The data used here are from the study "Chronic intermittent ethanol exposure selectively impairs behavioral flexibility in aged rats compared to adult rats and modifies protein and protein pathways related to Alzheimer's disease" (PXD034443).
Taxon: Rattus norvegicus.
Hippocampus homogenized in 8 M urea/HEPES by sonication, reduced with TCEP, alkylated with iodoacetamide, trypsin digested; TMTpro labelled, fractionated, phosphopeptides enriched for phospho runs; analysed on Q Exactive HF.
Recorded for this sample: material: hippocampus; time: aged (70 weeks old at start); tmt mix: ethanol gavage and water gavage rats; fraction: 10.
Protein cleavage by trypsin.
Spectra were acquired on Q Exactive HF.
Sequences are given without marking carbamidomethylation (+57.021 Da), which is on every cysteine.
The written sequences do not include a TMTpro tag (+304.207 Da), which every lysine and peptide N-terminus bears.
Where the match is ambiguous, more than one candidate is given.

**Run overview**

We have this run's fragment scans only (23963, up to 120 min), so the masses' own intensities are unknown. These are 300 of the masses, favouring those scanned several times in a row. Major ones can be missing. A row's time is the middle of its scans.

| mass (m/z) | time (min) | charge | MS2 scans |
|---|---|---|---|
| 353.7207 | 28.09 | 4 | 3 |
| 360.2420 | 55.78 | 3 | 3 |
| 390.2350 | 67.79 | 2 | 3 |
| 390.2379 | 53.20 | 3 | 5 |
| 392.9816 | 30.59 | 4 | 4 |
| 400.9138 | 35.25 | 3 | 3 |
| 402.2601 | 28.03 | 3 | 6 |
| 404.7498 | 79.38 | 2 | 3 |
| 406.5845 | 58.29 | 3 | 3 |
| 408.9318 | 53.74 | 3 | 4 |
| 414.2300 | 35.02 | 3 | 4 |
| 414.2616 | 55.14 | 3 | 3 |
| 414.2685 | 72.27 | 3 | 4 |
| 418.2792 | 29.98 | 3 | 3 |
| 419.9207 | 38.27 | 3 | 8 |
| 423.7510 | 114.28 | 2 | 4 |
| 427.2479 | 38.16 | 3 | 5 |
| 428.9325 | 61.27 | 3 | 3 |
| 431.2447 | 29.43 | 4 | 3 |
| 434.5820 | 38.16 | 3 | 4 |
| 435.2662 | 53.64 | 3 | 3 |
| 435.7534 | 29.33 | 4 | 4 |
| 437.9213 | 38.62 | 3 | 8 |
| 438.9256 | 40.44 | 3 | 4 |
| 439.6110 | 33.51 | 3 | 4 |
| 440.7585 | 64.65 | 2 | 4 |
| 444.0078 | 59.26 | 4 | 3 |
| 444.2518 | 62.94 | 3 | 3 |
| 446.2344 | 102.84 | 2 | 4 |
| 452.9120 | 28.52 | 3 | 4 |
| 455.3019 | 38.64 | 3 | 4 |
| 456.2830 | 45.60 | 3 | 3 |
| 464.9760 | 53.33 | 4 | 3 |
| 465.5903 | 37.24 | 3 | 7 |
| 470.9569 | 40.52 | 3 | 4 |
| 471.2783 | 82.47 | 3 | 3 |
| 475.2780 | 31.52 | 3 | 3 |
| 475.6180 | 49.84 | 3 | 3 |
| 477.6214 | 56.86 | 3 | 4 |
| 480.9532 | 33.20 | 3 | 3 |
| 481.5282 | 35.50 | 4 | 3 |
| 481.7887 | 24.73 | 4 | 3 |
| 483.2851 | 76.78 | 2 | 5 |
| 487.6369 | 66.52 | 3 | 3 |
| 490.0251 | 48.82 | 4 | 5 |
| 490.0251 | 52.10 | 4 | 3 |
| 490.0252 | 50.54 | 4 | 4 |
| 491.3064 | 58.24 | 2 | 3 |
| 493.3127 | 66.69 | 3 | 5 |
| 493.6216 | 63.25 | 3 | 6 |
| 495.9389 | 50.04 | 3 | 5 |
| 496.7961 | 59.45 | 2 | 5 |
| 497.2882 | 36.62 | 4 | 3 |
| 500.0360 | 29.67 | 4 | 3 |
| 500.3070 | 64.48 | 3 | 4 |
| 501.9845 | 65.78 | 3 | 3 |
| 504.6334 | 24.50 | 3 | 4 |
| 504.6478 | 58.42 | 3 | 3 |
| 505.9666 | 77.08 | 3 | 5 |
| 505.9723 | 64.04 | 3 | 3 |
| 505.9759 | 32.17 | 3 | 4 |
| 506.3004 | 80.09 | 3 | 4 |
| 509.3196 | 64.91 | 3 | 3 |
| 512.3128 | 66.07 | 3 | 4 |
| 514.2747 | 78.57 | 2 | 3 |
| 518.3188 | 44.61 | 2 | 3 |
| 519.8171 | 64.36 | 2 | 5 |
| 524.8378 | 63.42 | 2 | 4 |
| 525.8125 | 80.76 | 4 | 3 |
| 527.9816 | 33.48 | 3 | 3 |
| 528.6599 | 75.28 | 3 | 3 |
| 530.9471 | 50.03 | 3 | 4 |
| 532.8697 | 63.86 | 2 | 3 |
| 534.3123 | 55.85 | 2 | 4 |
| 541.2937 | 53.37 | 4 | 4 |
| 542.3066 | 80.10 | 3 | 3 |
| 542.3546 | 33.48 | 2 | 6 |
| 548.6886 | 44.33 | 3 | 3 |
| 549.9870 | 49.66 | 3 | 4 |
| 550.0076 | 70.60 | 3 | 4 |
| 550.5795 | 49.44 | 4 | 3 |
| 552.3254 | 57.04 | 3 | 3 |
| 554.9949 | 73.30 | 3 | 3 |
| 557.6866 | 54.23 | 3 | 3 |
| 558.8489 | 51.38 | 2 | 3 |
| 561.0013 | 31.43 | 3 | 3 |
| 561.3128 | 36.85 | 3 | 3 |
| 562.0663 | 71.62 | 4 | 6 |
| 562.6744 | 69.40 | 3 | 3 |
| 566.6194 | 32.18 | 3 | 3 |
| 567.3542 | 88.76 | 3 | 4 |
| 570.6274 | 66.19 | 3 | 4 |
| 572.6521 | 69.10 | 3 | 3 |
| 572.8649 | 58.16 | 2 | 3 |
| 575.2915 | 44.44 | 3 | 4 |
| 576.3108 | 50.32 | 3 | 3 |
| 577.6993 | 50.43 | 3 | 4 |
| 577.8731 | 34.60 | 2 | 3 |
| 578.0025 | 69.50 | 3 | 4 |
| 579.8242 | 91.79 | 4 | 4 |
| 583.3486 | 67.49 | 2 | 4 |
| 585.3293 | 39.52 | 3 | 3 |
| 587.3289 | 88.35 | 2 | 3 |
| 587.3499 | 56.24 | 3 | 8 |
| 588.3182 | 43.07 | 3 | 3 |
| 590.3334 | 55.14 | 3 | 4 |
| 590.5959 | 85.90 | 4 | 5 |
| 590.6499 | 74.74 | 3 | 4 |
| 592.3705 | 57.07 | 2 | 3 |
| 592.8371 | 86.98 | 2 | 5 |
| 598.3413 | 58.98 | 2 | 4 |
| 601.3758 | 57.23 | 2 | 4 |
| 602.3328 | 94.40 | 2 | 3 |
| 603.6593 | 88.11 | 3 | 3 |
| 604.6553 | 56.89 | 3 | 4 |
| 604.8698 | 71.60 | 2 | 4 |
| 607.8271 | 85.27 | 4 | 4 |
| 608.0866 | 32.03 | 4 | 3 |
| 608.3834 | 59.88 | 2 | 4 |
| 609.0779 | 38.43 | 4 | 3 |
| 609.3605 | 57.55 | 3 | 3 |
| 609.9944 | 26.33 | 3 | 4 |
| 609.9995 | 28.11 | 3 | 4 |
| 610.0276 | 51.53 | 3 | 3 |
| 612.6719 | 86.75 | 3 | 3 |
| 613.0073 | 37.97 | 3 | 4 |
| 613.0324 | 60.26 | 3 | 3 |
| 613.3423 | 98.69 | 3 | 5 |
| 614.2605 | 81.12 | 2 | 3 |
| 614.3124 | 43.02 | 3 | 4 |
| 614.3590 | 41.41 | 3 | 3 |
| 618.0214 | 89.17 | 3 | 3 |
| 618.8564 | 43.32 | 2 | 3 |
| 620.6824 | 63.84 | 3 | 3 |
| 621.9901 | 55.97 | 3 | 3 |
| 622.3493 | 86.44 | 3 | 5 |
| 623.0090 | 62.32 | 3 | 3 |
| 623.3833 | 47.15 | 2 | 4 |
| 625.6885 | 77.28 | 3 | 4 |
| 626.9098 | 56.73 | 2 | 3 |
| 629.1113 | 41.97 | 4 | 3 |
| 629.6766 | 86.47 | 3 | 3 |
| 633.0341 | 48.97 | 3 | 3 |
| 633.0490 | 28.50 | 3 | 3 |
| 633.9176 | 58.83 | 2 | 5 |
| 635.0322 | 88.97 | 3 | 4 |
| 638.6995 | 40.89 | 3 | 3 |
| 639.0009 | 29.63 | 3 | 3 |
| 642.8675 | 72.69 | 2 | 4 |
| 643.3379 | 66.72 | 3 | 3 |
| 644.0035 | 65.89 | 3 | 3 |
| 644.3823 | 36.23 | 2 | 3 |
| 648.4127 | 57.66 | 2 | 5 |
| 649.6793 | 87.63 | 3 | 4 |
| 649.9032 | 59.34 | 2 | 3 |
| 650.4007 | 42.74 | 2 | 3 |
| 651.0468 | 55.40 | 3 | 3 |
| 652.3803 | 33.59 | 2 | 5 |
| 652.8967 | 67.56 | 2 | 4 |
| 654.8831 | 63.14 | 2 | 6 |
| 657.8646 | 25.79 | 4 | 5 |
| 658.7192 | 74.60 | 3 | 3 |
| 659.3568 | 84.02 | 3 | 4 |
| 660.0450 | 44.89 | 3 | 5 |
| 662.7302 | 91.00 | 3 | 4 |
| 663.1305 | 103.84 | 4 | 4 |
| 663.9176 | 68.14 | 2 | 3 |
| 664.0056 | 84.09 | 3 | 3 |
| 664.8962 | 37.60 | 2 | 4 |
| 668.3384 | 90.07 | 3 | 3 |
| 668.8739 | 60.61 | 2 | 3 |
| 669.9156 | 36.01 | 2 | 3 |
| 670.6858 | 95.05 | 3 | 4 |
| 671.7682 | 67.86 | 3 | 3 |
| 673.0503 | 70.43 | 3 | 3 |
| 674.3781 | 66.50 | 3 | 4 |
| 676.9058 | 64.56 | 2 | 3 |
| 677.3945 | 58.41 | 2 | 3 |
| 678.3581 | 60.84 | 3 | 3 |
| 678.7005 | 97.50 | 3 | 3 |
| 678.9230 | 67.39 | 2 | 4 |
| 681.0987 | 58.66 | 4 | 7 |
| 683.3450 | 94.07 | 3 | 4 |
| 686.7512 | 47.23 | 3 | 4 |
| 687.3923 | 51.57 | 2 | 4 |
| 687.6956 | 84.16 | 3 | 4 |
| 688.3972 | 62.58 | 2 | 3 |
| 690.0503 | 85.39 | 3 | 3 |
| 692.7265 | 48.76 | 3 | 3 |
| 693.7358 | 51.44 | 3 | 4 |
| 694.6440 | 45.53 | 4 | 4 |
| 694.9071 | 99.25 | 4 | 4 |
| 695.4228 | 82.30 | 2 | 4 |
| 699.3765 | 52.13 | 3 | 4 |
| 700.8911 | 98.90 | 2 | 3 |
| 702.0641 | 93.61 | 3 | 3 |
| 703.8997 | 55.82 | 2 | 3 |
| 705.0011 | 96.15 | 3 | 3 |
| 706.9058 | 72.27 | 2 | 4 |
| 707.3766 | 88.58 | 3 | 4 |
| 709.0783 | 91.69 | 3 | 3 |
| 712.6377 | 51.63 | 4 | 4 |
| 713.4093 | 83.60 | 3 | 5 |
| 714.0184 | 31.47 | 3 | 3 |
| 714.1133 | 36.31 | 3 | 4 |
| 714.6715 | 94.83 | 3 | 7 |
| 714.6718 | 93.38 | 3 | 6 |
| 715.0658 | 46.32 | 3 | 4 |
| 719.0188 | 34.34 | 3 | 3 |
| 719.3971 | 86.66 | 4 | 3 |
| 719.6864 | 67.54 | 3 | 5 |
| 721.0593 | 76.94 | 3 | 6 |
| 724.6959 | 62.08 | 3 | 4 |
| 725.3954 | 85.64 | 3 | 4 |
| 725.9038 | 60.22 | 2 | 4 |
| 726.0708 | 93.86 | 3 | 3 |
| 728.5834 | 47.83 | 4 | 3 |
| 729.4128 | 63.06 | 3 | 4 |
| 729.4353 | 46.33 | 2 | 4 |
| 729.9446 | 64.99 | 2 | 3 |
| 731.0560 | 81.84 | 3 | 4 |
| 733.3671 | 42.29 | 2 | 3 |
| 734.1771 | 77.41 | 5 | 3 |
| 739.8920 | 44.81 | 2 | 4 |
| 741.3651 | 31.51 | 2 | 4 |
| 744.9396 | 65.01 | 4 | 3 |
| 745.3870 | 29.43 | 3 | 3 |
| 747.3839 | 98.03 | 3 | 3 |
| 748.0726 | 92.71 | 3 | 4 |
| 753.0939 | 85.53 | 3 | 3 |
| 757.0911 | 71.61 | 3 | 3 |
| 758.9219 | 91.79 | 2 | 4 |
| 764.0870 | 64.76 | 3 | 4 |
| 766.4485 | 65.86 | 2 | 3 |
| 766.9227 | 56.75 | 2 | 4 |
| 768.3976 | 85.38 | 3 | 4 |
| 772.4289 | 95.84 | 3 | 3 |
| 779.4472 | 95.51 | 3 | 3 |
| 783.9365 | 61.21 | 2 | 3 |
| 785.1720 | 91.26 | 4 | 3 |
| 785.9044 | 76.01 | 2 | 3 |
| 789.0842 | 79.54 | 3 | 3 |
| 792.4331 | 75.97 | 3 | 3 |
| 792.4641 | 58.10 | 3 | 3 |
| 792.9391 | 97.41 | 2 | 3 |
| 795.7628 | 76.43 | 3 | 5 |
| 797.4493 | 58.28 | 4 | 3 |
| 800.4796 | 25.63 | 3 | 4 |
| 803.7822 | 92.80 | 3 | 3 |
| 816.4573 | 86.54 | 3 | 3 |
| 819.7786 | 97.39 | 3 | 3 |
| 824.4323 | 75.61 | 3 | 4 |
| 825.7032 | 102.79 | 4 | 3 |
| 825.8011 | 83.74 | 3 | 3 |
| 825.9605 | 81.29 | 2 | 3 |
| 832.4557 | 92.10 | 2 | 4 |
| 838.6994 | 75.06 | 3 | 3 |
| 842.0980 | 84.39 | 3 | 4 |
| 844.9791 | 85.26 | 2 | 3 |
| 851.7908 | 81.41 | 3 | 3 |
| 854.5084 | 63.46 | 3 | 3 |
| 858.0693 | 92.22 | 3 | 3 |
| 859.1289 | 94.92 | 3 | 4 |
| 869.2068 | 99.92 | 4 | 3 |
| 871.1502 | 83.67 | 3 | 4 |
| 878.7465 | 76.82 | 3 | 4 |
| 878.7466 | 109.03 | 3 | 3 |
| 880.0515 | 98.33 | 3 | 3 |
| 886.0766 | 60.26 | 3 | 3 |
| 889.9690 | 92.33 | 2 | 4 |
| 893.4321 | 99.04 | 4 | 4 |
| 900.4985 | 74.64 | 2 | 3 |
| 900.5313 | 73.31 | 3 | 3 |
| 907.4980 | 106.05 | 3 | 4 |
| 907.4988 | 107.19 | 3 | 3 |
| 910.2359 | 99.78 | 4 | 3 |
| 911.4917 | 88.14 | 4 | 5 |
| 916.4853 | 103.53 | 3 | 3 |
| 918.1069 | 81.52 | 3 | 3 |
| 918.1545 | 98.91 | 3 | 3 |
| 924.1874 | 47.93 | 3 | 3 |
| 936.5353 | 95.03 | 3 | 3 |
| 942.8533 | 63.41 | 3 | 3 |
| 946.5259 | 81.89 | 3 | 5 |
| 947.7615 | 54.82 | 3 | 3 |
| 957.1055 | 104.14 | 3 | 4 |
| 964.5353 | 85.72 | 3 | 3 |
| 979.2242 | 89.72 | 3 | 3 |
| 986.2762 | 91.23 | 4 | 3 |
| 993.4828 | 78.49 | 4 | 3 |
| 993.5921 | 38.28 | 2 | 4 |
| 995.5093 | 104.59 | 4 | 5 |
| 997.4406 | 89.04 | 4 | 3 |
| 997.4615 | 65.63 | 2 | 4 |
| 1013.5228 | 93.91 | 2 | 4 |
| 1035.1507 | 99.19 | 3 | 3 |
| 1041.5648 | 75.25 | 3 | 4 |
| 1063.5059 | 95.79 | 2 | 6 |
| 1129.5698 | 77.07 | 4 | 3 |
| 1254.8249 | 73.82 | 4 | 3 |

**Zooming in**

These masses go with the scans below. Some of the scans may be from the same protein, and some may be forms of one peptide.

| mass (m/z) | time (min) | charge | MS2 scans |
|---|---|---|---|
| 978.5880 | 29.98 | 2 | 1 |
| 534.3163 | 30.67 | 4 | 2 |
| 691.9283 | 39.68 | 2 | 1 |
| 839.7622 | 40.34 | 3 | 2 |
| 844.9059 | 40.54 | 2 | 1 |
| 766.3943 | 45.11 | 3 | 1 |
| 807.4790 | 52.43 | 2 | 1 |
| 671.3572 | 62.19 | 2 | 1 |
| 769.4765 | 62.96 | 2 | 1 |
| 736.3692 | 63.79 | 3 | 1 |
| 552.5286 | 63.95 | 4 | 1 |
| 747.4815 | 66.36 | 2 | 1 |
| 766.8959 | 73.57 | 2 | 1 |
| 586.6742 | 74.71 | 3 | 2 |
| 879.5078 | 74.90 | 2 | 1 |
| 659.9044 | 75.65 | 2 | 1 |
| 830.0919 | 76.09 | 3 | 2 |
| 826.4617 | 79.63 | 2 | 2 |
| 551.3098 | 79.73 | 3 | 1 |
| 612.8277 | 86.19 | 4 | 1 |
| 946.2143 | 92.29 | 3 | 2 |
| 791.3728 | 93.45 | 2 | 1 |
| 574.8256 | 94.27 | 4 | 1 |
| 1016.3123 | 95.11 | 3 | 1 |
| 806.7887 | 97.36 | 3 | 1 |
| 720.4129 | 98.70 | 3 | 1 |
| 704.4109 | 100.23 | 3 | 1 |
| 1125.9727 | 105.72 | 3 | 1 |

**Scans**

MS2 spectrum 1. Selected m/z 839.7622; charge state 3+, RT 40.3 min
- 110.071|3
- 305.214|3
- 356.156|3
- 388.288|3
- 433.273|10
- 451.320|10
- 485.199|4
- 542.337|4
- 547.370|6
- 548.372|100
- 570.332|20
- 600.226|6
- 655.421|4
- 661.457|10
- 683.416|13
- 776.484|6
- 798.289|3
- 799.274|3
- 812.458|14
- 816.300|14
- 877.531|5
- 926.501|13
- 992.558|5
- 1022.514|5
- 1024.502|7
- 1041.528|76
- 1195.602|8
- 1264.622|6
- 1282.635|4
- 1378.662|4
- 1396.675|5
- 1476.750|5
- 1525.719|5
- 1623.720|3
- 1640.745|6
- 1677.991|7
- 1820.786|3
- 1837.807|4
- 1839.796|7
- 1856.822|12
Candidate: QHLENDPGSNEDTDIPK
Conf.: 99%
From: Thioredoxin-like protein 1 (Txnl1, Q920J4)
Annotated peaks: [(548.37, "y2"), (1041.53, "b6"), (570.33, "b2"), (812.46, "b4"), (683.42, "b3"), (926.50, "b5"), (1856.82, "b14"), (451.32, "y1"), (433.27, "b1"), (661.46, "y3"), (1195.60, "b8"), (1839.80, "b14-NH3"), (1024.50, "b6-NH3"), (600.23, "internal-PGSNED"), (1264.62, "b9-H2O"), (1640.75, "b12"), (776.48, "y4"), (1476.75, "y11"), (877.53, "y5"), (1396.68, "b10"), (1525.72, "b11"), (992.56, "y6"), (542.34, "a2"), (485.20, "internal-PGSNE"), (1282.64, "b9"), (655.42, "a3"), (1378.66, "b10-H2O"), (305.21, "intact tag"), (1623.72, "b12-NH3"), (356.16, "internal-PGSN"), (110.07, "H immonium")]

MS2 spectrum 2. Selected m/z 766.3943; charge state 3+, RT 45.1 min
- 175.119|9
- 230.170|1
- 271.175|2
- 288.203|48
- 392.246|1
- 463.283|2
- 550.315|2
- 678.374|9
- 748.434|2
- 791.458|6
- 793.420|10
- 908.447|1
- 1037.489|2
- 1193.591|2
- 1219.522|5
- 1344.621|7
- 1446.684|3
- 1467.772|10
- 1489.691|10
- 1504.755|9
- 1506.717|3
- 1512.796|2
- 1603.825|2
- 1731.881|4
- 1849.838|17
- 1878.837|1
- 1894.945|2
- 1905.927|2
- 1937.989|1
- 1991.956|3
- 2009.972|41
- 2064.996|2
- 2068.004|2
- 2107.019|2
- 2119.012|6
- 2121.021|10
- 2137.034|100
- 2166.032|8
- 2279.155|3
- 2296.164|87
Candidate: SASQIPSEREDVQYDLR
Conf.: 99%
From: Phosphatidylinositol 4-phosphate 5-kinase type-1 gamma (Pip5k1c, Q5I6B8)
Annotated peaks: [(288.20, "y2"), (2009.97, "b15"), (1489.69, "y12-NH3"), (793.42, "y6"), (1504.76, "b11"), (678.37, "b4"), (175.12, "y1"), (791.46, "b5"), (1731.88, "b13"), (1506.72, "y12"), (1991.96, "b15-H2O"), (1193.59, "y9"), (271.18, "y2-NH3"), (550.32, "b3"), (1603.83, "b12"), (1037.49, "y8"), (463.28, "b2"), (1905.93, "y16"), (1894.95, "b14"), (908.45, "y7"), (392.25, "b1")]

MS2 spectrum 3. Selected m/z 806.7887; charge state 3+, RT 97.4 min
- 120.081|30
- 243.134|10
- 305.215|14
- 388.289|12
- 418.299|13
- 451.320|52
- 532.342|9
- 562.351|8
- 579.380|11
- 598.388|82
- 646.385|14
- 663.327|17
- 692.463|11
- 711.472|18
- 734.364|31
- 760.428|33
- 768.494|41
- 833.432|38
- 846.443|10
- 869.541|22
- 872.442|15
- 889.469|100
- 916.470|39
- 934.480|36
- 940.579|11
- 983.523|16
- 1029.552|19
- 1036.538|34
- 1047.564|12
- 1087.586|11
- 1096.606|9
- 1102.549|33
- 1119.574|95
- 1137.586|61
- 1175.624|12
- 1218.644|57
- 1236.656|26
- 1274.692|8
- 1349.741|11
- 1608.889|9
Candidate: LNNNEFTVLEATGIFK
Conf.: 99%
From: Slit guidance ligand 2 (Slit2, A0A8I6A6K5)
Annotated peaks: [(889.47, "b5"), (1119.57, "b7-H2O"), (598.39, "y2"), (1137.59, "b7"), (1218.64, "b8-H2O"), (451.32, "y1"), (768.49, "y4"), (1036.54, "b6"), (760.43, "b4"), (120.08, "F immonium"), (1236.66, "b8"), (869.54, "y5"), (711.47, "y3"), (872.44, "b5-NH3"), (305.22, "intact tag"), (646.39, "b3"), (418.30, "b1"), (940.58, "y6"), (1349.74, "b9"), (243.13, "internal-LE"), (532.34, "b2")]

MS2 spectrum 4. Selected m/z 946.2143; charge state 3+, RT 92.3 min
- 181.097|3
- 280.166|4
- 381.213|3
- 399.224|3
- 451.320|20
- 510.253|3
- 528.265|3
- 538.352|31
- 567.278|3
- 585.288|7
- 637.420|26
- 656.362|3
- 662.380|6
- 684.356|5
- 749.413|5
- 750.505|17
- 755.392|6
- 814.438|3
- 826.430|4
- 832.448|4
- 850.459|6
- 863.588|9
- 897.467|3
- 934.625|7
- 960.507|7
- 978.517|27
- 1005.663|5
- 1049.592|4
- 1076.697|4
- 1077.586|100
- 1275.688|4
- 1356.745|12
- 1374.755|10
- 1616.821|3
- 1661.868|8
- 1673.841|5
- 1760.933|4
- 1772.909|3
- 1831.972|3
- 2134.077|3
Candidate: AASQSTQVPTVTEGVAAALLVSK
Conf.: 99%
From: Stalled ribosome sensor GCN1 (Gcn1, F1LRI5)
Annotated peaks: [(1077.59, "b8"), (538.35, "y2"), (978.52, "b7"), (637.42, "y3"), (451.32, "y1"), (750.51, "y4"), (1356.75, "b11-H2O"), (1374.76, "b11"), (863.59, "y5"), (1661.87, "b14"), (960.51, "b7-H2O"), (934.63, "y6"), (585.29, "internal-PTVTEG"), (850.46, "b6"), (662.38, "b4"), (749.41, "b5"), (1005.66, "y7"), (1760.93, "b15"), (1076.70, "y8"), (1275.69, "b10"), (1049.59, "a8"), (832.45, "b6-H2O"), (399.22, "internal-PTVT"), (1831.97, "b16"), (528.27, "internal-PTVTE")]

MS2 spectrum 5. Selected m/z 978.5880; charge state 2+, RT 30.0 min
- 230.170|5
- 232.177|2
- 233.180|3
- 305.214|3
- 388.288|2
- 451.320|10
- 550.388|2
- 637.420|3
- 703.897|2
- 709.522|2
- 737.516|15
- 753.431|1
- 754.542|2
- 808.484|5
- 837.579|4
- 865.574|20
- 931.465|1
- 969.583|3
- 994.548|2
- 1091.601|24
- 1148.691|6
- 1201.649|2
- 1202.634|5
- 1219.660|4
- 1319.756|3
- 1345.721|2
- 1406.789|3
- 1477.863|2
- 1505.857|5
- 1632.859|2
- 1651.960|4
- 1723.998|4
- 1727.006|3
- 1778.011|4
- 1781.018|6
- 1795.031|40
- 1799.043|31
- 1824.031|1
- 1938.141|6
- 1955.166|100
Candidate: KQPGEGNSVK
Conf.: 99%
From: A-kinase anchor protein 7 isoforms delta and gamma (Akap7, Q6JP77)
Annotated peaks: [(1091.60, "y8"), (865.57, "b2"), (737.52, "b1"), (451.32, "y1"), (1148.69, "b5"), (808.48, "y5"), (1505.86, "b9"), (1202.63, "y9-NH3"), (1219.66, "y9"), (837.58, "a2"), (305.21, "intact tag"), (969.58, "precursor-H2O 2+"), (637.42, "y3"), (1406.79, "b8"), (1319.76, "b7"), (1201.65, "y9-H2O"), (550.39, "y2"), (709.52, "a1"), (994.55, "y7"), (1477.86, "a9"), (703.90, "b8 2+"), (753.43, "b9 2+")]

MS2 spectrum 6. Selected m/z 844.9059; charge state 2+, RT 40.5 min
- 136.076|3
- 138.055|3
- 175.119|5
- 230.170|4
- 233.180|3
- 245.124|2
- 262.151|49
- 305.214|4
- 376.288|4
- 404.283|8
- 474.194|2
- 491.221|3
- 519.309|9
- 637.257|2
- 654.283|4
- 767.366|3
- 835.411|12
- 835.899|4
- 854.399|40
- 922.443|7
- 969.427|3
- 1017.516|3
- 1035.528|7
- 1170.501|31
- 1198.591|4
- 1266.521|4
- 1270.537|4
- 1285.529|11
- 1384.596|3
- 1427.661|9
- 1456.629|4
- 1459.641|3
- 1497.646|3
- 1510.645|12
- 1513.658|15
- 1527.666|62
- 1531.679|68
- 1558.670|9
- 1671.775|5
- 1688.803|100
Candidate: VDSNDSLYGGDSR
Conf.: 99%
From: VPS35 endosomal protein-sorting factor-like (Vps35l, Q5XI83)
Annotated peaks: [(1688.80, "precursor"), (262.15, "y2"), (854.40, "y8"), (1170.50, "y11"), (835.41, "b5"), (1285.53, "y12"), (519.31, "b2"), (1427.66, "b11"), (404.28, "b1"), (922.44, "b6"), (1035.53, "b7"), (175.12, "y1"), (376.29, "a1"), (1198.59, "b8"), (305.21, "intact tag"), (835.90, "precursor-H2O 2+"), (654.28, "y6"), (136.08, "Y immonium"), (491.22, "y5"), (969.43, "y9"), (1017.52, "b7-H2O"), (767.37, "y7"), (474.19, "y5-NH3"), (245.12, "y2-NH3"), (637.26, "y6-NH3")]

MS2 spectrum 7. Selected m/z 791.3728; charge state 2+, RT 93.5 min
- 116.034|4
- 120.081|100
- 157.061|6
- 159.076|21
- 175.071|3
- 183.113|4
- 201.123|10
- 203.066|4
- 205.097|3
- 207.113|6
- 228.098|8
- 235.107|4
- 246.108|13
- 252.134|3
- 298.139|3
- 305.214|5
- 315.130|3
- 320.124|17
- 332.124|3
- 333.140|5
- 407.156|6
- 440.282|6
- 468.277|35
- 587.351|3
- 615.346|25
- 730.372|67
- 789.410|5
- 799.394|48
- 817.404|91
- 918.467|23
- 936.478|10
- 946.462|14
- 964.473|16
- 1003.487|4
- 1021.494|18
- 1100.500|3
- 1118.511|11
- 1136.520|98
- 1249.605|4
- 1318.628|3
Candidate: unknown

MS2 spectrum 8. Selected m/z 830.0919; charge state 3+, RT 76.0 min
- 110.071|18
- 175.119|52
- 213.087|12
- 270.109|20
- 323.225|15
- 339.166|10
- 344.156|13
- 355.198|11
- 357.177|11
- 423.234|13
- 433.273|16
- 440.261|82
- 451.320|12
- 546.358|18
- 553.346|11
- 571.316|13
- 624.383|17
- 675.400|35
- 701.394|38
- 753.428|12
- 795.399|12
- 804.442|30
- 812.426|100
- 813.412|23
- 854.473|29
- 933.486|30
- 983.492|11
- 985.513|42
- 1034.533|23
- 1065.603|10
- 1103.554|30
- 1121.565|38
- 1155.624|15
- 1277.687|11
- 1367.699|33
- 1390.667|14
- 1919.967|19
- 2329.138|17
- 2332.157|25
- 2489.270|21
Candidate: QLEEETSPDGIMTEALPPAR
Conf.: 99%
From: NADH dehydrogenase [ubiquinone] 1 beta subcomplex subunit 9 (Ndufb9, B5DER0)
Annotated peaks: [(440.26, "y4"), (175.12, "y1"), (985.51, "y9"), (1121.57, "b7"), (675.40, "b3"), (1367.70, "y13"), (933.49, "b5"), (804.44, "b4"), (1103.55, "b7-H2O"), (854.47, "y8"), (1034.53, "b6"), (270.11, "internal-PDG"), (546.36, "b2"), (624.38, "y6"), (433.27, "b1"), (1155.62, "y11"), (1390.67, "b10"), (423.23, "y4-NH3"), (213.09, "internal-PD"), (753.43, "y7"), (553.35, "y5")]

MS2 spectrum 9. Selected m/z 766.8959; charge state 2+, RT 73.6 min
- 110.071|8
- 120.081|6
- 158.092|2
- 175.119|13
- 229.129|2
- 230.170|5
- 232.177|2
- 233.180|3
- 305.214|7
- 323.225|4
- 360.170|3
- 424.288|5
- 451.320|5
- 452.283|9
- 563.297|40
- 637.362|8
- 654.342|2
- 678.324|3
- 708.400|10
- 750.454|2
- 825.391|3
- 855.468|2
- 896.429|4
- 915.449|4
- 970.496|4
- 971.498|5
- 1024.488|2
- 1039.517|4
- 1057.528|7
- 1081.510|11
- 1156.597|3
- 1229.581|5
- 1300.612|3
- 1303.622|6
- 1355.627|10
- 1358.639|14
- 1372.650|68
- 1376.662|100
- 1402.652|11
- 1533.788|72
Candidate: FGQAFDSVMAR
Conf.: 99%
From: Tyrosine-protein kinase receptor TYRO3 (Tyro3, P55146)
Annotated peaks: [(563.30, "y5"), (175.12, "y1"), (1081.51, "y10"), (708.40, "b4"), (452.28, "b1"), (637.36, "b3"), (1057.53, "b7"), (305.21, "intact tag"), (120.08, "F immonium"), (424.29, "a1"), (896.43, "y8"), (1039.52, "b7-H2O"), (970.50, "b6"), (1156.60, "b8"), (360.17, "y3-NH3"), (678.32, "y6"), (825.39, "y7"), (158.09, "y1-NH3"), (229.13, "y2-NH3"), (855.47, "b5"), (1024.49, "y9")]

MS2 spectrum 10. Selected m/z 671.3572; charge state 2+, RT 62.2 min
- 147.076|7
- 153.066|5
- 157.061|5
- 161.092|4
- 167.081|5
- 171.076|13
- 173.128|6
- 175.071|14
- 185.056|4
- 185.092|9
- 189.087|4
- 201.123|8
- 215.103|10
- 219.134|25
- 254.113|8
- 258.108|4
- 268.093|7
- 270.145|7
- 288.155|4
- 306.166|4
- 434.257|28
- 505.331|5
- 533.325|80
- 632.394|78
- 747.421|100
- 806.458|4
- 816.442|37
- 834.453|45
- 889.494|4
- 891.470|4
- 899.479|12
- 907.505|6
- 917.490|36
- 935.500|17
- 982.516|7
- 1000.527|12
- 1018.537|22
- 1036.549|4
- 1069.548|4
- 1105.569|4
Candidate: EVVDSTTSSL
Conf.: 99%
From: Metabotropic glutamate receptor 2 (Grm2, P31421)
Annotated peaks: [(747.42, "b4"), (533.33, "b2"), (632.39, "b3"), (834.45, "b5"), (816.44, "b5-H2O"), (917.49, "b6-H2O"), (434.26, "b1"), (219.13, "y2"), (1018.54, "b7-H2O"), (935.50, "b6"), (175.07, "internal-SS"), (171.08, "internal-ST-H2O"), (215.10, "internal-VD"), (201.12, "y2-H2O"), (147.08, "internal-SS-CO"), (907.51, "a6"), (157.06, "internal-SS-H2O"), (505.33, "a2"), (288.16, "y3-H2O"), (1105.57, "b8-H2O"), (1036.55, "b7"), (161.09, "internal-ST-CO"), (806.46, "a5"), (306.17, "y3"), (189.09, "internal-ST")]

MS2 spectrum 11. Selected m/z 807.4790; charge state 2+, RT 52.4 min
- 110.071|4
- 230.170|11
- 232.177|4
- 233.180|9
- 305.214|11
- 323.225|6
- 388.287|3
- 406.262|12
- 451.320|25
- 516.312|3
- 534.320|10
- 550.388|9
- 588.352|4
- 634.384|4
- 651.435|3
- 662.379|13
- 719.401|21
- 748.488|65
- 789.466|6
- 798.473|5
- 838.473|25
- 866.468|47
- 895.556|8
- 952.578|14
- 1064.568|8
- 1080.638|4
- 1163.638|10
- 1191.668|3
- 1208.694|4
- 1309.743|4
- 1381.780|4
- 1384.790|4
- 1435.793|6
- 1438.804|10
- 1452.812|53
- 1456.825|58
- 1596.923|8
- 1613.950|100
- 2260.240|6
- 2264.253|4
Candidate: TQQGFPTVK
Conf.: 99%
From: Nuclear factor of activated T-cells 5 (Nfat5, D3ZGB1)
Annotated peaks: [(1613.95, "precursor"), (748.49, "y4"), (866.47, "b5"), (838.47, "a5"), (451.32, "y1"), (719.40, "b4"), (952.58, "y6"), (662.38, "b3"), (406.26, "b1"), (305.21, "intact tag"), (1163.64, "b8"), (534.32, "b2"), (550.39, "y2"), (1064.57, "b7"), (895.56, "y5"), (798.47, "precursor-H2O 2+"), (1080.64, "y7"), (1208.69, "y8"), (634.38, "a3"), (651.44, "y3"), (516.31, "b2-H2O"), (1191.67, "y8-NH3")]

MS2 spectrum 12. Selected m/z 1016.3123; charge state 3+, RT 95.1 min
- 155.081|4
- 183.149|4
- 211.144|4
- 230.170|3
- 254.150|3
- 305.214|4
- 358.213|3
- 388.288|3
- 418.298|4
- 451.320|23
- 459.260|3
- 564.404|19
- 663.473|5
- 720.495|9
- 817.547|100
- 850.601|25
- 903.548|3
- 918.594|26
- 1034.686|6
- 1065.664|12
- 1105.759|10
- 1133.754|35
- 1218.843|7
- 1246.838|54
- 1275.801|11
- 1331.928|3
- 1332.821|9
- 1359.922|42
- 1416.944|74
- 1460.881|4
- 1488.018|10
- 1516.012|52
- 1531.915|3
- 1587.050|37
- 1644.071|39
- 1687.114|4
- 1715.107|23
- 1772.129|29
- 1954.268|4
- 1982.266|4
Candidate: LKPSVIIGVAGAGPLFTPGVIK
Conf.: 99%
From: Malic enzyme (Me2, A0A0G2K502)
Annotated peaks: [(817.55, "y5"), (1416.94, "b8"), (1246.84, "b6"), (1516.01, "b9"), (1359.92, "b7"), (1644.07, "b11"), (1587.05, "b10"), (1133.75, "b5"), (1772.13, "b13"), (918.59, "y6"), (850.60, "b2"), (451.32, "y1"), (1715.11, "b12"), (564.40, "y2"), (1065.66, "y7"), (1275.80, "y9"), (1488.02, "a9"), (1105.76, "a5"), (720.50, "y4"), (1332.82, "y10"), (1218.84, "a6"), (1034.69, "b4"), (663.47, "y3"), (418.30, "b1"), (1460.88, "y12"), (1982.27, "b15"), (211.14, "internal-PL"), (155.08, "internal-GP"), (1954.27, "a15"), (1687.11, "a12"), (183.15, "internal-PL-CO"), (305.21, "intact tag"), (254.15, "internal-PGV"), (1331.93, "a7"), (358.21, "internal-PLF"), (1531.92, "y13"), (459.26, "internal-PLFT")]

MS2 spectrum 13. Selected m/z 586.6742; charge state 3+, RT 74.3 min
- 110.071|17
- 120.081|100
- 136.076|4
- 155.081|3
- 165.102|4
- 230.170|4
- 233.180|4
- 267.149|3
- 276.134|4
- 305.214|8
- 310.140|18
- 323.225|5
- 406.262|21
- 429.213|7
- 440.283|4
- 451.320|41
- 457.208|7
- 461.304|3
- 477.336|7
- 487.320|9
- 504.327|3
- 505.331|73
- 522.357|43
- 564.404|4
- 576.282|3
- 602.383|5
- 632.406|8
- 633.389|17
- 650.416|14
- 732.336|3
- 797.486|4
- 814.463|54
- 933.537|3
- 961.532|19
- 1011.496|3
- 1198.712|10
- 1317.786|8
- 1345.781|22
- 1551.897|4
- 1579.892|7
Candidate: TVPPDFFQAK
Conf.: 99%
From: Metabotropic glutamate receptor 2 (Grm2, P31421)
Annotated peaks: [(120.08, "F immonium"), (505.33, "b2"), (814.46, "b5"), (522.36, "y2"), (451.32, "y1"), (406.26, "b1"), (961.53, "b6"), (310.14, "internal-PPD"), (633.39, "y3-NH3"), (650.42, "y3"), (487.32, "b2-H2O"), (632.41, "y3-H2O"), (305.21, "intact tag"), (477.34, "a2"), (457.21, "internal-PPDF"), (602.38, "b3"), (797.49, "y4"), (276.13, "internal-FQ"), (933.54, "a6"), (732.34, "internal-PPDFFQ")]

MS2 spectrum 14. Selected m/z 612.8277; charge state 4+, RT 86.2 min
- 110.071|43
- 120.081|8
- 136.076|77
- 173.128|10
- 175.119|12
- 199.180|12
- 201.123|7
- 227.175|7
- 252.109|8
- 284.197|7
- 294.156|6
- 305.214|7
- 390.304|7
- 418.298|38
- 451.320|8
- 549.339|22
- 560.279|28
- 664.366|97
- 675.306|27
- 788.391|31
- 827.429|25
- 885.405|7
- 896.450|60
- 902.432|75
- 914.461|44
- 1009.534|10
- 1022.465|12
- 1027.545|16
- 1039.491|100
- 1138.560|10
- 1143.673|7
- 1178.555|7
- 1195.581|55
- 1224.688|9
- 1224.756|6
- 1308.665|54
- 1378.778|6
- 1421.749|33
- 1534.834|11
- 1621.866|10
Candidate: IMDYSLLLGVHNIDQQER
Conf.: 99%
From: Phosphatidylinositol 4-phosphate 5-kinase type-1 gamma (Pip5k1c, Q5I6B8)
Annotated peaks: [(1039.49, "y8"), (664.37, "b3"), (136.08, "Y immonium"), (902.43, "y7"), (896.45, "b5-H2O"), (1195.58, "y10"), (1308.67, "y11"), (914.46, "b5"), (110.07, "H immonium"), (418.30, "b1"), (1421.75, "y12"), (788.39, "y6"), (560.28, "y4"), (675.31, "y5"), (827.43, "b4"), (549.34, "b2"), (1027.55, "b6"), (1022.47, "y8-NH3"), (199.18, "internal-LL-CO"), (175.12, "y1"), (1534.83, "y13"), (1621.87, "y14"), (1138.56, "y9"), (173.13, "internal-SL-CO"), (1009.53, "b6-H2O"), (252.11, "internal-HN"), (284.20, "internal-LLG"), (885.41, "y7-NH3"), (201.12, "internal-SL"), (227.18, "internal-LL"), (390.30, "a1"), (305.21, "intact tag"), (1178.56, "y10-NH3"), (294.16, "internal-GVH")]

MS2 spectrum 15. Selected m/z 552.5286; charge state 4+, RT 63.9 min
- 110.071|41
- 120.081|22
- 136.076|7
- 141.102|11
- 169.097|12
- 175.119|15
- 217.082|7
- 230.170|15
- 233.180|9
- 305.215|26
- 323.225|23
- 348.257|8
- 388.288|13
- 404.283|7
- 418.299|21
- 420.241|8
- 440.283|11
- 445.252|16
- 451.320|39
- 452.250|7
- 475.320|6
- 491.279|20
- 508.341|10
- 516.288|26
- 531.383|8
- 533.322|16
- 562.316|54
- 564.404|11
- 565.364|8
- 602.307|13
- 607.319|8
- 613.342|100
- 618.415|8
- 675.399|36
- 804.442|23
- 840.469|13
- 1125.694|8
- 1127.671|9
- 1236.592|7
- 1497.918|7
Candidate: GEAIETDDTMGGIPAVNGR
Conf.: 99%
From: Phosphatidylinositol 4-phosphate 5-kinase type-1 gamma (Pip5k1c, Q5I6B8)
Annotated peaks: [(613.34, "y6"), (562.32, "b3"), (675.40, "b4"), (305.22, "intact tag"), (516.29, "y5"), (804.44, "b5"), (491.28, "b2"), (445.25, "y4"), (175.12, "y1"), (840.47, "y9"), (169.10, "internal-PA"), (141.10, "internal-PA-CO"), (217.08, "internal-TD"), (1236.59, "b9")]

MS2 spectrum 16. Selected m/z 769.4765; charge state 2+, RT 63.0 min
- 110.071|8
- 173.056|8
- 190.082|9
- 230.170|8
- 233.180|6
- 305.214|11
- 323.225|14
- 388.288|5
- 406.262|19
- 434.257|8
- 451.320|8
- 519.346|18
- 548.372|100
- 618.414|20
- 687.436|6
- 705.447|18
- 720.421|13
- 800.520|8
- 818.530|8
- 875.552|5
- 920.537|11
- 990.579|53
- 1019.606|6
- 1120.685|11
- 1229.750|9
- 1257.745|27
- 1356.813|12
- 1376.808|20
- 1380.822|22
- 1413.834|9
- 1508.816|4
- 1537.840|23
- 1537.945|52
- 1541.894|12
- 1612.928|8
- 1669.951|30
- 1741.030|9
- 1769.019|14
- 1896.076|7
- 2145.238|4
Candidate: TIVSIGDPK
Conf.: 99%
From: Serine/threonine-protein kinase PAK 2 (Pak2, Q64303)
Annotated peaks: [(548.37, "y2"), (990.58, "b7"), (1537.95, "precursor"), (618.41, "b3"), (406.26, "b1"), (705.45, "b4"), (519.35, "b2"), (720.42, "y4"), (920.54, "y6"), (305.21, "intact tag"), (818.53, "b5"), (800.52, "b5-H2O"), (451.32, "y1"), (173.06, "internal-GD"), (1019.61, "y7"), (687.44, "b4-H2O"), (875.55, "b6")]

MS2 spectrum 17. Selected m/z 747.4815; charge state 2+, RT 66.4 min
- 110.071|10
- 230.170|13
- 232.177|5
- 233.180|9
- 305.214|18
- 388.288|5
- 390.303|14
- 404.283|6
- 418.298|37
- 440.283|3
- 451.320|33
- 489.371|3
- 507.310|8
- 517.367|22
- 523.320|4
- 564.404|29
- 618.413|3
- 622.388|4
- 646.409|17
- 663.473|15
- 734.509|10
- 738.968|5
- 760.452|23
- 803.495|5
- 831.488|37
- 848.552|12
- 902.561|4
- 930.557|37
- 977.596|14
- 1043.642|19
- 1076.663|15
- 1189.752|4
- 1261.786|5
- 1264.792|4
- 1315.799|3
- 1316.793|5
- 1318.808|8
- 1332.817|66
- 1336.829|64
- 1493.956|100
Candidate: LVENAVLK
Conf.: 99%
From: A-kinase anchor protein 7 isoforms delta and gamma (Akap7, Q6JP77)
Annotated peaks: [(1493.96, "precursor"), (930.56, "b6"), (418.30, "b1"), (831.49, "b5"), (451.32, "y1"), (564.40, "y2"), (760.45, "b4"), (517.37, "b2"), (1043.64, "b7"), (305.21, "intact tag"), (646.41, "b3"), (663.47, "y3"), (1076.66, "y7"), (977.60, "y6"), (390.30, "a1"), (848.55, "y5"), (734.51, "y4"), (803.50, "a5"), (738.97, "precursor-NH3 2+"), (902.56, "a6"), (618.41, "a3"), (489.37, "a2")]

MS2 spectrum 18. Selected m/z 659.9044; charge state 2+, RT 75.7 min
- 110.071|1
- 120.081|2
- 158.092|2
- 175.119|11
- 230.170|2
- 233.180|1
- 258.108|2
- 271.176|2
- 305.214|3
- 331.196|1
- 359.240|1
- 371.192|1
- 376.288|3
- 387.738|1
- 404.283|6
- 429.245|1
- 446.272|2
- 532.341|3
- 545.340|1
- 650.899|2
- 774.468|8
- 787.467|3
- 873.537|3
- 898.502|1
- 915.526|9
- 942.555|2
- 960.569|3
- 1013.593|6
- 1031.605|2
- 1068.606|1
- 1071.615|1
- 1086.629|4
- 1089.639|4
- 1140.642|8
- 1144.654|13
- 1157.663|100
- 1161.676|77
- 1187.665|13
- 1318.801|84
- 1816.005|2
Candidate: VQEIVSALR
Conf.: 99%
From: 7-methylguanosine phosphate-specific 5'-nucleotidase (Nt5c3b, Q6AYP7)
Annotated peaks: [(1318.80, "precursor"), (175.12, "y1"), (915.53, "y8"), (774.47, "b4"), (404.28, "b1"), (1013.59, "b7-H2O"), (873.54, "b5"), (376.29, "a1"), (305.21, "intact tag"), (787.47, "y7"), (960.57, "b6"), (532.34, "b2"), (271.18, "y2-NH3"), (1031.61, "b7"), (650.90, "precursor-H2O 2+"), (446.27, "y4"), (158.09, "y1-NH3"), (942.56, "b6-H2O"), (545.34, "y5"), (359.24, "y3"), (429.25, "y4-NH3"), (898.50, "y8-NH3")]

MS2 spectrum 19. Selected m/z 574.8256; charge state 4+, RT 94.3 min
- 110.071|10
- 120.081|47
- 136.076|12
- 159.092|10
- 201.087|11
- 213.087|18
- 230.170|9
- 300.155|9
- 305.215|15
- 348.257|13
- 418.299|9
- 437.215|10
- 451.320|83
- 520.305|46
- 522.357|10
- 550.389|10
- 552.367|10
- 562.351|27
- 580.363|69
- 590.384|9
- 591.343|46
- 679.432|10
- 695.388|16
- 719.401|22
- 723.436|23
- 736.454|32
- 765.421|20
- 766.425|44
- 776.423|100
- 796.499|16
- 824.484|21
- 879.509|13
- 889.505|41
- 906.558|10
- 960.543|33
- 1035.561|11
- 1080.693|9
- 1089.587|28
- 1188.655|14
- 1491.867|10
Candidate: SGAAQGLAEVMAGLGVEK
Conf.: 99%
From: Stalled ribosome sensor GCN1 (Gcn1, F1LRI5)
Annotated peaks: [(776.42, "b6"), (451.32, "y1"), (580.36, "y2"), (591.34, "b4"), (520.31, "b3"), (889.51, "b7"), (960.54, "b8"), (736.45, "y4"), (1089.59, "b9"), (562.35, "y2-H2O"), (719.40, "b5"), (695.39, "y11-H2O 2+"), (305.22, "intact tag"), (1188.66, "b10"), (201.09, "internal-AE"), (906.56, "y6"), (679.43, "y3"), (300.16, "internal-AEV")]

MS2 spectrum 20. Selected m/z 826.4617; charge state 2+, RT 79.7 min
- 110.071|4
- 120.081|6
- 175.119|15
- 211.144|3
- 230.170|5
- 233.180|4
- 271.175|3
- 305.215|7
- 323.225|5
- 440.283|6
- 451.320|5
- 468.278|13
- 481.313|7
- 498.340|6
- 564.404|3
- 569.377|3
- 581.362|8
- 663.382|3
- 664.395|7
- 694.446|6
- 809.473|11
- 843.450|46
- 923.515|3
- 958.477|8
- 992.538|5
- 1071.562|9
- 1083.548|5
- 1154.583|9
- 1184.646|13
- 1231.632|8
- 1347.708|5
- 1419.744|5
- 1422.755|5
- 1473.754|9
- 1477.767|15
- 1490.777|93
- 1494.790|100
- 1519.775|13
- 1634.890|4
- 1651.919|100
Candidate: YLLDNCAPLLR
Conf.: 99%
From: Stalled ribosome sensor GCN1 (Gcn1, F1LRI5)
Annotated peaks: [(1651.92, "precursor"), (843.45, "y7"), (175.12, "y1"), (1184.65, "y10"), (468.28, "b1"), (809.47, "b4"), (1071.56, "y9"), (1154.58, "b7"), (958.48, "y8"), (581.36, "b2"), (305.22, "intact tag"), (481.31, "y4-NH3"), (694.45, "b3"), (498.34, "y4"), (440.28, "a1"), (1083.55, "b6"), (271.18, "y2-NH3"), (923.52, "b5"), (569.38, "y5")]

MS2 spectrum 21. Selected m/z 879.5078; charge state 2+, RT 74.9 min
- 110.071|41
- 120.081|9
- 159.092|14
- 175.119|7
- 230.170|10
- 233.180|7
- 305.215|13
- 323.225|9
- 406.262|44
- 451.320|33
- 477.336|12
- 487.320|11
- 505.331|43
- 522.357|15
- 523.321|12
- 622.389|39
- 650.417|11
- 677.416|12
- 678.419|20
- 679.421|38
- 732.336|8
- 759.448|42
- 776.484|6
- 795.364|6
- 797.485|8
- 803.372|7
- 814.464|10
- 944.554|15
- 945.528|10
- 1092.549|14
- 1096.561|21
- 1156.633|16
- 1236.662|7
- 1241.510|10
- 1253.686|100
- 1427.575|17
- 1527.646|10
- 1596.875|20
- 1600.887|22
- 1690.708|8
Same neutral mass as scan 13, at another charge. The peaks in common include that scan's b1, b2, b5, y1, y2, y3 and y4.
Candidate: TVPPDFFQAK
Conf.: 99%
From: Metabotropic glutamate receptor 2 (Grm2, P31421)
Annotated peaks: [(1253.69, "y8"), (406.26, "b1"), (505.33, "b2"), (451.32, "y1"), (1156.63, "y7"), (522.36, "y2"), (944.55, "y5"), (305.22, "intact tag"), (477.34, "a2"), (487.32, "b2-H2O"), (650.42, "y3"), (814.46, "b5"), (120.08, "F immonium"), (797.49, "y4"), (732.34, "internal-PPDFFQ"), (1236.66, "b8")]

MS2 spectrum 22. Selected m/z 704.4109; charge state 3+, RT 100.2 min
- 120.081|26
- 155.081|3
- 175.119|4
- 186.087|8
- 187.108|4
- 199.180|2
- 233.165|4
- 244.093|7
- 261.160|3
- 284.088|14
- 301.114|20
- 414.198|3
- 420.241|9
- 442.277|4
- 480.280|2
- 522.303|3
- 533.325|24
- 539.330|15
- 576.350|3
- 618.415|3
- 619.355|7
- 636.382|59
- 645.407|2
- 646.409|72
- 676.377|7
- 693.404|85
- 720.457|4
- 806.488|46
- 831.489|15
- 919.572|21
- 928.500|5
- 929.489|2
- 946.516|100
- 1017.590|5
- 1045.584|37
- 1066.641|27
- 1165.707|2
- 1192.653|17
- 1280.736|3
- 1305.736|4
Candidate: DLLGQDVFLIGPPGPLR
Conf.: 99%
From: von Willebrand factor A domain-containing protein 8 (Vwa8, A0A0G2K3W1)
Annotated peaks: [(946.52, "b6"), (693.40, "y7"), (646.41, "b3"), (636.38, "y6"), (806.49, "y8"), (1045.58, "b7"), (1066.64, "y10"), (120.08, "F immonium"), (533.33, "b2"), (919.57, "y9"), (301.11, "internal-GQD"), (1192.65, "b8"), (539.33, "y5"), (831.49, "b5"), (420.24, "b1"), (186.09, "internal-GQ"), (619.36, "y6-NH3"), (676.38, "y7-NH3"), (244.09, "internal-QD"), (928.50, "b6-H2O"), (1017.59, "a7"), (1305.74, "b9"), (175.12, "y1"), (442.28, "y4"), (233.17, "internal-FL-CO"), (414.20, "internal-LGQD"), (261.16, "internal-FL"), (1280.74, "y12"), (522.30, "y5-NH3"), (618.42, "a3"), (155.08, "internal-GP"), (1165.71, "y11"), (929.49, "b6-NH3")]

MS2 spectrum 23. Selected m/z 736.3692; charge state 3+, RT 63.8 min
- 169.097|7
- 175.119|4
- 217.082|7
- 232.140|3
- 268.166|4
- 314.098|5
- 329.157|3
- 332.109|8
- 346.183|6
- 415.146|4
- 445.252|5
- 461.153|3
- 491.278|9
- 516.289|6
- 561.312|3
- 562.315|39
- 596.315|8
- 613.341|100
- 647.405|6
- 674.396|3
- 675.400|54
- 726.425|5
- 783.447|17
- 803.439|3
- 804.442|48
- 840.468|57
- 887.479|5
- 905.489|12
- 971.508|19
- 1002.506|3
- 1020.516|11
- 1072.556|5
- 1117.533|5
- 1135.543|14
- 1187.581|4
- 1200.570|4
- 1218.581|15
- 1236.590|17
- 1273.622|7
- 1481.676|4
The same neutral mass as scan 15, in a different charge state and at about the same time. The peaks in common include scan 15's b4, b5, b9, y1, y4, y5, y6 and y9.
Candidate: GEAIETDDTMGGIPAVNGR
Conf.: 99%
From: Phosphatidylinositol 4-phosphate 5-kinase type-1 gamma (Pip5k1c, Q5I6B8)
Annotated peaks: [(613.34, "y6"), (840.47, "y9"), (675.40, "b4"), (804.44, "b5"), (562.32, "b3"), (971.51, "y10"), (783.45, "y8"), (1236.59, "b9"), (1218.58, "b9-H2O"), (1135.54, "b8"), (905.49, "b6"), (1020.52, "b7"), (491.28, "b2"), (332.11, "internal-TDD"), (596.32, "y6-NH3"), (169.10, "internal-PA"), (217.08, "internal-TD"), (516.29, "y5"), (647.41, "a4"), (346.18, "y3"), (726.43, "y7"), (1072.56, "y11"), (1117.53, "b8-H2O"), (887.48, "b6-H2O"), (314.10, "internal-TDD-H2O"), (445.25, "y4"), (1481.68, "b12"), (268.17, "internal-GIP"), (175.12, "y1"), (1187.58, "y12"), (1002.51, "b7-H2O"), (329.16, "y3-NH3"), (232.14, "y2"), (461.15, "internal-ETDD")]

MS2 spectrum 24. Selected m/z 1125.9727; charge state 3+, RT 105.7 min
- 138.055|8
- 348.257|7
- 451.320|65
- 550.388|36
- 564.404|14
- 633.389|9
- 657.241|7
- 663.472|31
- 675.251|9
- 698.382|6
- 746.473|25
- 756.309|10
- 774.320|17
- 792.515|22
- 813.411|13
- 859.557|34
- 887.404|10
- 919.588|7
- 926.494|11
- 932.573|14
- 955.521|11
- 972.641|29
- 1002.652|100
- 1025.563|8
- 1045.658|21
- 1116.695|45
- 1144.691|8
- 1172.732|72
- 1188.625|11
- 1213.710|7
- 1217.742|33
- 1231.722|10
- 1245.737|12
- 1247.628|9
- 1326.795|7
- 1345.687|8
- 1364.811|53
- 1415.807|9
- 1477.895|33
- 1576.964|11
Candidate: TNIILLGDSIGDLTMADGVPGVQNILK
Conf.: 90%
From: 7-methylguanosine phosphate-specific 5'-nucleotidase (Nt5c3b, Q6AYP7)
Annotated peaks: [(1172.73, "y8"), (451.32, "y1"), (1116.70, "a8"), (859.56, "b5"), (972.64, "b6"), (746.47, "b4"), (564.40, "y2"), (1231.72, "b9"), (633.39, "b3"), (1144.69, "b8"), (1326.80, "b10-H2O"), (1213.71, "b9-H2O"), (919.59, "y5")]

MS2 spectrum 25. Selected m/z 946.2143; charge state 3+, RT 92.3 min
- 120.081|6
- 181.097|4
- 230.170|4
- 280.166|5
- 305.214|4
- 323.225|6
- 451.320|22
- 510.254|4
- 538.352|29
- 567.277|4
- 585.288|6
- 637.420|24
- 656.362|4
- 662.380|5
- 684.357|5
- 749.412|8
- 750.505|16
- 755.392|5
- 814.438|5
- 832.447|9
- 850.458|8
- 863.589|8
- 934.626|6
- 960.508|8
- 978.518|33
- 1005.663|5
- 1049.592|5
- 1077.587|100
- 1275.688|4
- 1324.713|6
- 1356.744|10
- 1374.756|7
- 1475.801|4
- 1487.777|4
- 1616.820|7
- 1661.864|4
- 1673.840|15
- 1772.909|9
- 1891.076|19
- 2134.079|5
Same precursor as scan 4 and at about the same time. Recurring here: scan 4's b14, y1, y2, y3, y4, y5, y6 and y7.
Candidate: AASQSTQVPTVTEGVAAALLVSK
Conf.: 99%
From: Stalled ribosome sensor GCN1 (Gcn1, F1LRI5)
Annotated peaks: [(1077.59, "b8"), (978.52, "b7"), (538.35, "y2"), (637.42, "y3"), (451.32, "y1"), (750.51, "y4"), (1356.74, "b11-H2O"), (832.45, "b6-H2O"), (863.59, "y5"), (960.51, "b7-H2O"), (749.41, "b5"), (850.46, "b6"), (1374.76, "b11"), (585.29, "internal-PTVTEG"), (934.63, "y6"), (1049.59, "a8"), (662.38, "b4"), (1005.66, "y7"), (1661.86, "b14"), (305.21, "intact tag"), (1475.80, "b12"), (1275.69, "b10")]

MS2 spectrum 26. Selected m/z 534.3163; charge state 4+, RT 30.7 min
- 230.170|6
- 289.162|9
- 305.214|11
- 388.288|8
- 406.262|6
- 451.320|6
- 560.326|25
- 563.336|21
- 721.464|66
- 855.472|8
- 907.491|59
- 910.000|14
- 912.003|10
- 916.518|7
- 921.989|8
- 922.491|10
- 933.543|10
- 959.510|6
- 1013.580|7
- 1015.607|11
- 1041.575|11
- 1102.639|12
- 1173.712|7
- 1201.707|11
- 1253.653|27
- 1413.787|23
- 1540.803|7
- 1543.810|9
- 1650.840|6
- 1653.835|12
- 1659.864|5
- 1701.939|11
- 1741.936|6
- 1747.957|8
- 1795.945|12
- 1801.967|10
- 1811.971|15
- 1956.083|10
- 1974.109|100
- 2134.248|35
Candidate: YKDSVPDNRK
Conf.: 99%
From: RNA transcription, translation and transport factor protein (Rtraf, Q6QI16)
Annotated peaks: [(721.46, "y3"), (2134.25, "precursor"), (560.33, "y7 2+"), (1413.79, "b7"), (1102.64, "b4"), (1015.61, "b3"), (1201.71, "b5"), (305.21, "intact tag"), (933.54, "y5"), (1173.71, "a5"), (916.52, "y5-NH3"), (451.32, "y1")]

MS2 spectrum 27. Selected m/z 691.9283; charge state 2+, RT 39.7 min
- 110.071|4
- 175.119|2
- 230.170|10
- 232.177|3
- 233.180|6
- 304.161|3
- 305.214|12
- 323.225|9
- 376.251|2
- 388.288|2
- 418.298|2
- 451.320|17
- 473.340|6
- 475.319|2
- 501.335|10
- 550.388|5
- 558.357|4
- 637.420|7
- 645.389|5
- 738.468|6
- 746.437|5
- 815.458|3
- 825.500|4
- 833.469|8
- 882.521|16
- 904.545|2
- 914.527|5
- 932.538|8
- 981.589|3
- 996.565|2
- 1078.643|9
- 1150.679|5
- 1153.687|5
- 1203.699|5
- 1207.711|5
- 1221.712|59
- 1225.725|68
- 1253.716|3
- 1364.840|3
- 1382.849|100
Candidate: PVGSTSVK
Conf.: 90%
Annotated peaks: [(1382.85, "precursor"), (451.32, "y1"), (882.52, "y6"), (305.21, "intact tag"), (501.34, "b2"), (932.54, "b7"), (833.47, "b6"), (637.42, "y3"), (738.47, "y4"), (473.34, "a2"), (746.44, "b5"), (914.53, "b7-H2O"), (645.39, "b4"), (550.39, "y2"), (825.50, "y5"), (558.36, "b3"), (815.46, "b6-H2O"), (981.59, "y7"), (904.55, "a7")]

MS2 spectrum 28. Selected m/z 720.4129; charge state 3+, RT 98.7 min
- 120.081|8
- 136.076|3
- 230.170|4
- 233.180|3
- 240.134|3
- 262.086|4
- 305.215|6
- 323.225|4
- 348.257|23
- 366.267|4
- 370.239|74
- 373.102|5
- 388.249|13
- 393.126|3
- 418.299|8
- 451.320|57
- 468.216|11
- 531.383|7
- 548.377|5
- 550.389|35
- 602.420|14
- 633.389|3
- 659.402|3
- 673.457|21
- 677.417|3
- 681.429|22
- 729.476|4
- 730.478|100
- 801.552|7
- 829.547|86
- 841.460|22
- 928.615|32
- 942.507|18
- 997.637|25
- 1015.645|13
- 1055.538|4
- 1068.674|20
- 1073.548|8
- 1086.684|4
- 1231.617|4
Candidate: LLAAGVVSAMTCMVK
Conf.: 99%
From: Protein unc-45 homolog A (Unc45a, Q32PZ3)
Annotated peaks: [(730.48, "b5"), (829.55, "b6"), (451.32, "y1"), (550.39, "y2"), (928.62, "b7"), (997.64, "b8-H2O"), (841.46, "y4"), (681.43, "y3"), (673.46, "b4"), (1068.67, "b9-H2O"), (942.51, "y5"), (602.42, "b3"), (1015.65, "b8"), (418.30, "b1"), (1073.55, "y6"), (801.55, "a6"), (531.38, "b2"), (305.22, "intact tag"), (1086.68, "b9"), (1055.54, "y6-H2O"), (1231.62, "y8"), (262.09, "internal-TC"), (393.13, "internal-MTC")]

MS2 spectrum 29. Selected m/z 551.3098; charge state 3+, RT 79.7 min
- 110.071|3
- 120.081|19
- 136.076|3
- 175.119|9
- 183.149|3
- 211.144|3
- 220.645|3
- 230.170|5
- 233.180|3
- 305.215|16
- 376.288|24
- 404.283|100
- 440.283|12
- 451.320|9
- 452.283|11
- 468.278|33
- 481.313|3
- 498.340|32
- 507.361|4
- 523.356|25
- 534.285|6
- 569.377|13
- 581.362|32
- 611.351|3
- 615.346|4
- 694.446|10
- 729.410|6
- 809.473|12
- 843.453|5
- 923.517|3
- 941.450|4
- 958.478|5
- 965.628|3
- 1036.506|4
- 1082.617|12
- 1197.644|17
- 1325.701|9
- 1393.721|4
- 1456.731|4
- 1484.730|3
The same neutral mass as scan 20, in a different charge state and at about the same time. Shared peaks include that scan's b3, b4, b5, y1, y4, y5, y7 and y8.
Candidate: YLLDNCAPLLR
Conf.: 99%
From: Stalled ribosome sensor GCN1 (Gcn1, F1LRI5)
Annotated peaks: [(468.28, "b1"), (498.34, "y4"), (581.36, "b2"), (305.22, "intact tag"), (569.38, "y5"), (440.28, "a1"), (809.47, "b4"), (694.45, "b3"), (175.12, "y1"), (729.41, "y6"), (958.48, "y8"), (843.45, "y7"), (941.45, "y8-NH3"), (481.31, "y4-NH3"), (923.52, "b5"), (136.08, "Y immonium")]

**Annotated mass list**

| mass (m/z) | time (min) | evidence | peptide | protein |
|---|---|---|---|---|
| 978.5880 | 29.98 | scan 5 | KQPGEGNSVK | Akap7 |
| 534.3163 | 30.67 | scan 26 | YKDSVPDNRK | Rtraf |
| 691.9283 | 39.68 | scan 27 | PVGSTSVK | - |
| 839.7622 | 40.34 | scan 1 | QHLENDPGSNEDTDIPK | Txnl1 |
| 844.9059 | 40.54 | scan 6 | VDSNDSLYGGDSR | Vps35l |
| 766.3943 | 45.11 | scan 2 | SASQIPSEREDVQYDLR | Pip5k1c |
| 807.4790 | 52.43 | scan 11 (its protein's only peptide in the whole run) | TQQGFPTVK | Nfat5 (rests on one peptide) |
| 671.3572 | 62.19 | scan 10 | EVVDSTTSSL | Grm2 |
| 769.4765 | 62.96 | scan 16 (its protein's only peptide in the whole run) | TIVSIGDPK | Pak2 (rests on one peptide) |
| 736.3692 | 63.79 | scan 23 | GEAIETDDTMGGIPAVNGR | Pip5k1c |
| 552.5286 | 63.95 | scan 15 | GEAIETDDTMGGIPAVNGR | Pip5k1c |
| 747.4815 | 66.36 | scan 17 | LVENAVLK | Akap7 |
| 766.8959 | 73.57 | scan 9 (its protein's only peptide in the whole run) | FGQAFDSVMAR | Tyro3 (rests on one peptide) |
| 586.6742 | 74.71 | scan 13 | TVPPDFFQAK | Grm2 |
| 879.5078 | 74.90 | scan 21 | TVPPDFFQAK | Grm2 |
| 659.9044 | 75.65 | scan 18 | VQEIVSALR | Nt5c3b |
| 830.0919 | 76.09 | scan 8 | QLEEETSPDGIMTEALPPAR | Ndufb9 |
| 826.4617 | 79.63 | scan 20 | YLLDNCAPLLR | Gcn1 |
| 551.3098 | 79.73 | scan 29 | YLLDNCAPLLR | Gcn1 |
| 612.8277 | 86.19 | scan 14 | IMDYSLLLGVHNIDQQER | Pip5k1c |
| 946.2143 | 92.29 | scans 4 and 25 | AASQSTQVPTVTEGVAAALLVSK | Gcn1 |
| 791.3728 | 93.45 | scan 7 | unknown | - |
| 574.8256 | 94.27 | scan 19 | SGAAQGLAEVMAGLGVEK | Gcn1 |
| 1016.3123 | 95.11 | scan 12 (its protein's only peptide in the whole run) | LKPSVIIGVAGAGPLFTPGVIK | Me2 (rests on one peptide) |
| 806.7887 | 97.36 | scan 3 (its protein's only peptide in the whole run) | LNNNEFTVLEATGIFK | Slit2 (rests on one peptide) |
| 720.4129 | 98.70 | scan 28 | LLAAGVVSAMTCMVK | Unc45a |
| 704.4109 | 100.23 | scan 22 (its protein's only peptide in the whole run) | DLLGQDVFLIGPPGPLR | Vwa8 (rests on one peptide) |
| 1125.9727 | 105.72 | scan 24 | TNIILLGDSIGDLTMADGVPGVQNILK | Nt5c3b |

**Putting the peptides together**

- Scans 2, 14, 15 and 23: 3 peptides of Phosphatidylinositol 4-phosphate 5-kinase type-1 gamma (Pip5k1c, Q5I6B8). These scans cover residues 314-331, 368-386 and 475-491 of its 688 residues.
- Scans 4, 19, 20, 25 and 29: 3 peptides of Stalled ribosome sensor GCN1 (Gcn1, F1LRI5). These scans cover residues 241-251, 476-498 and 1714-1731 of its 2671 residues.
- Scans 5 and 17: 2 peptides of A-kinase anchor protein 7 isoforms delta and gamma (Akap7, Q6JP77). These scans cover residues 308-315 and 328-337 of its 353 residues.
- Scans 10, 13 and 21: 2 peptides of Metabotropic glutamate receptor 2 (Grm2, P31421). These scans cover residues 184-193 and 863-872 of its 872 residues.
- Scans 18 and 24: 2 peptides of 7-methylguanosine phosphate-specific 5'-nucleotidase (Nt5c3b, Q6AYP7). These scans cover residues 21-29 and 223-249 of its 300 residues.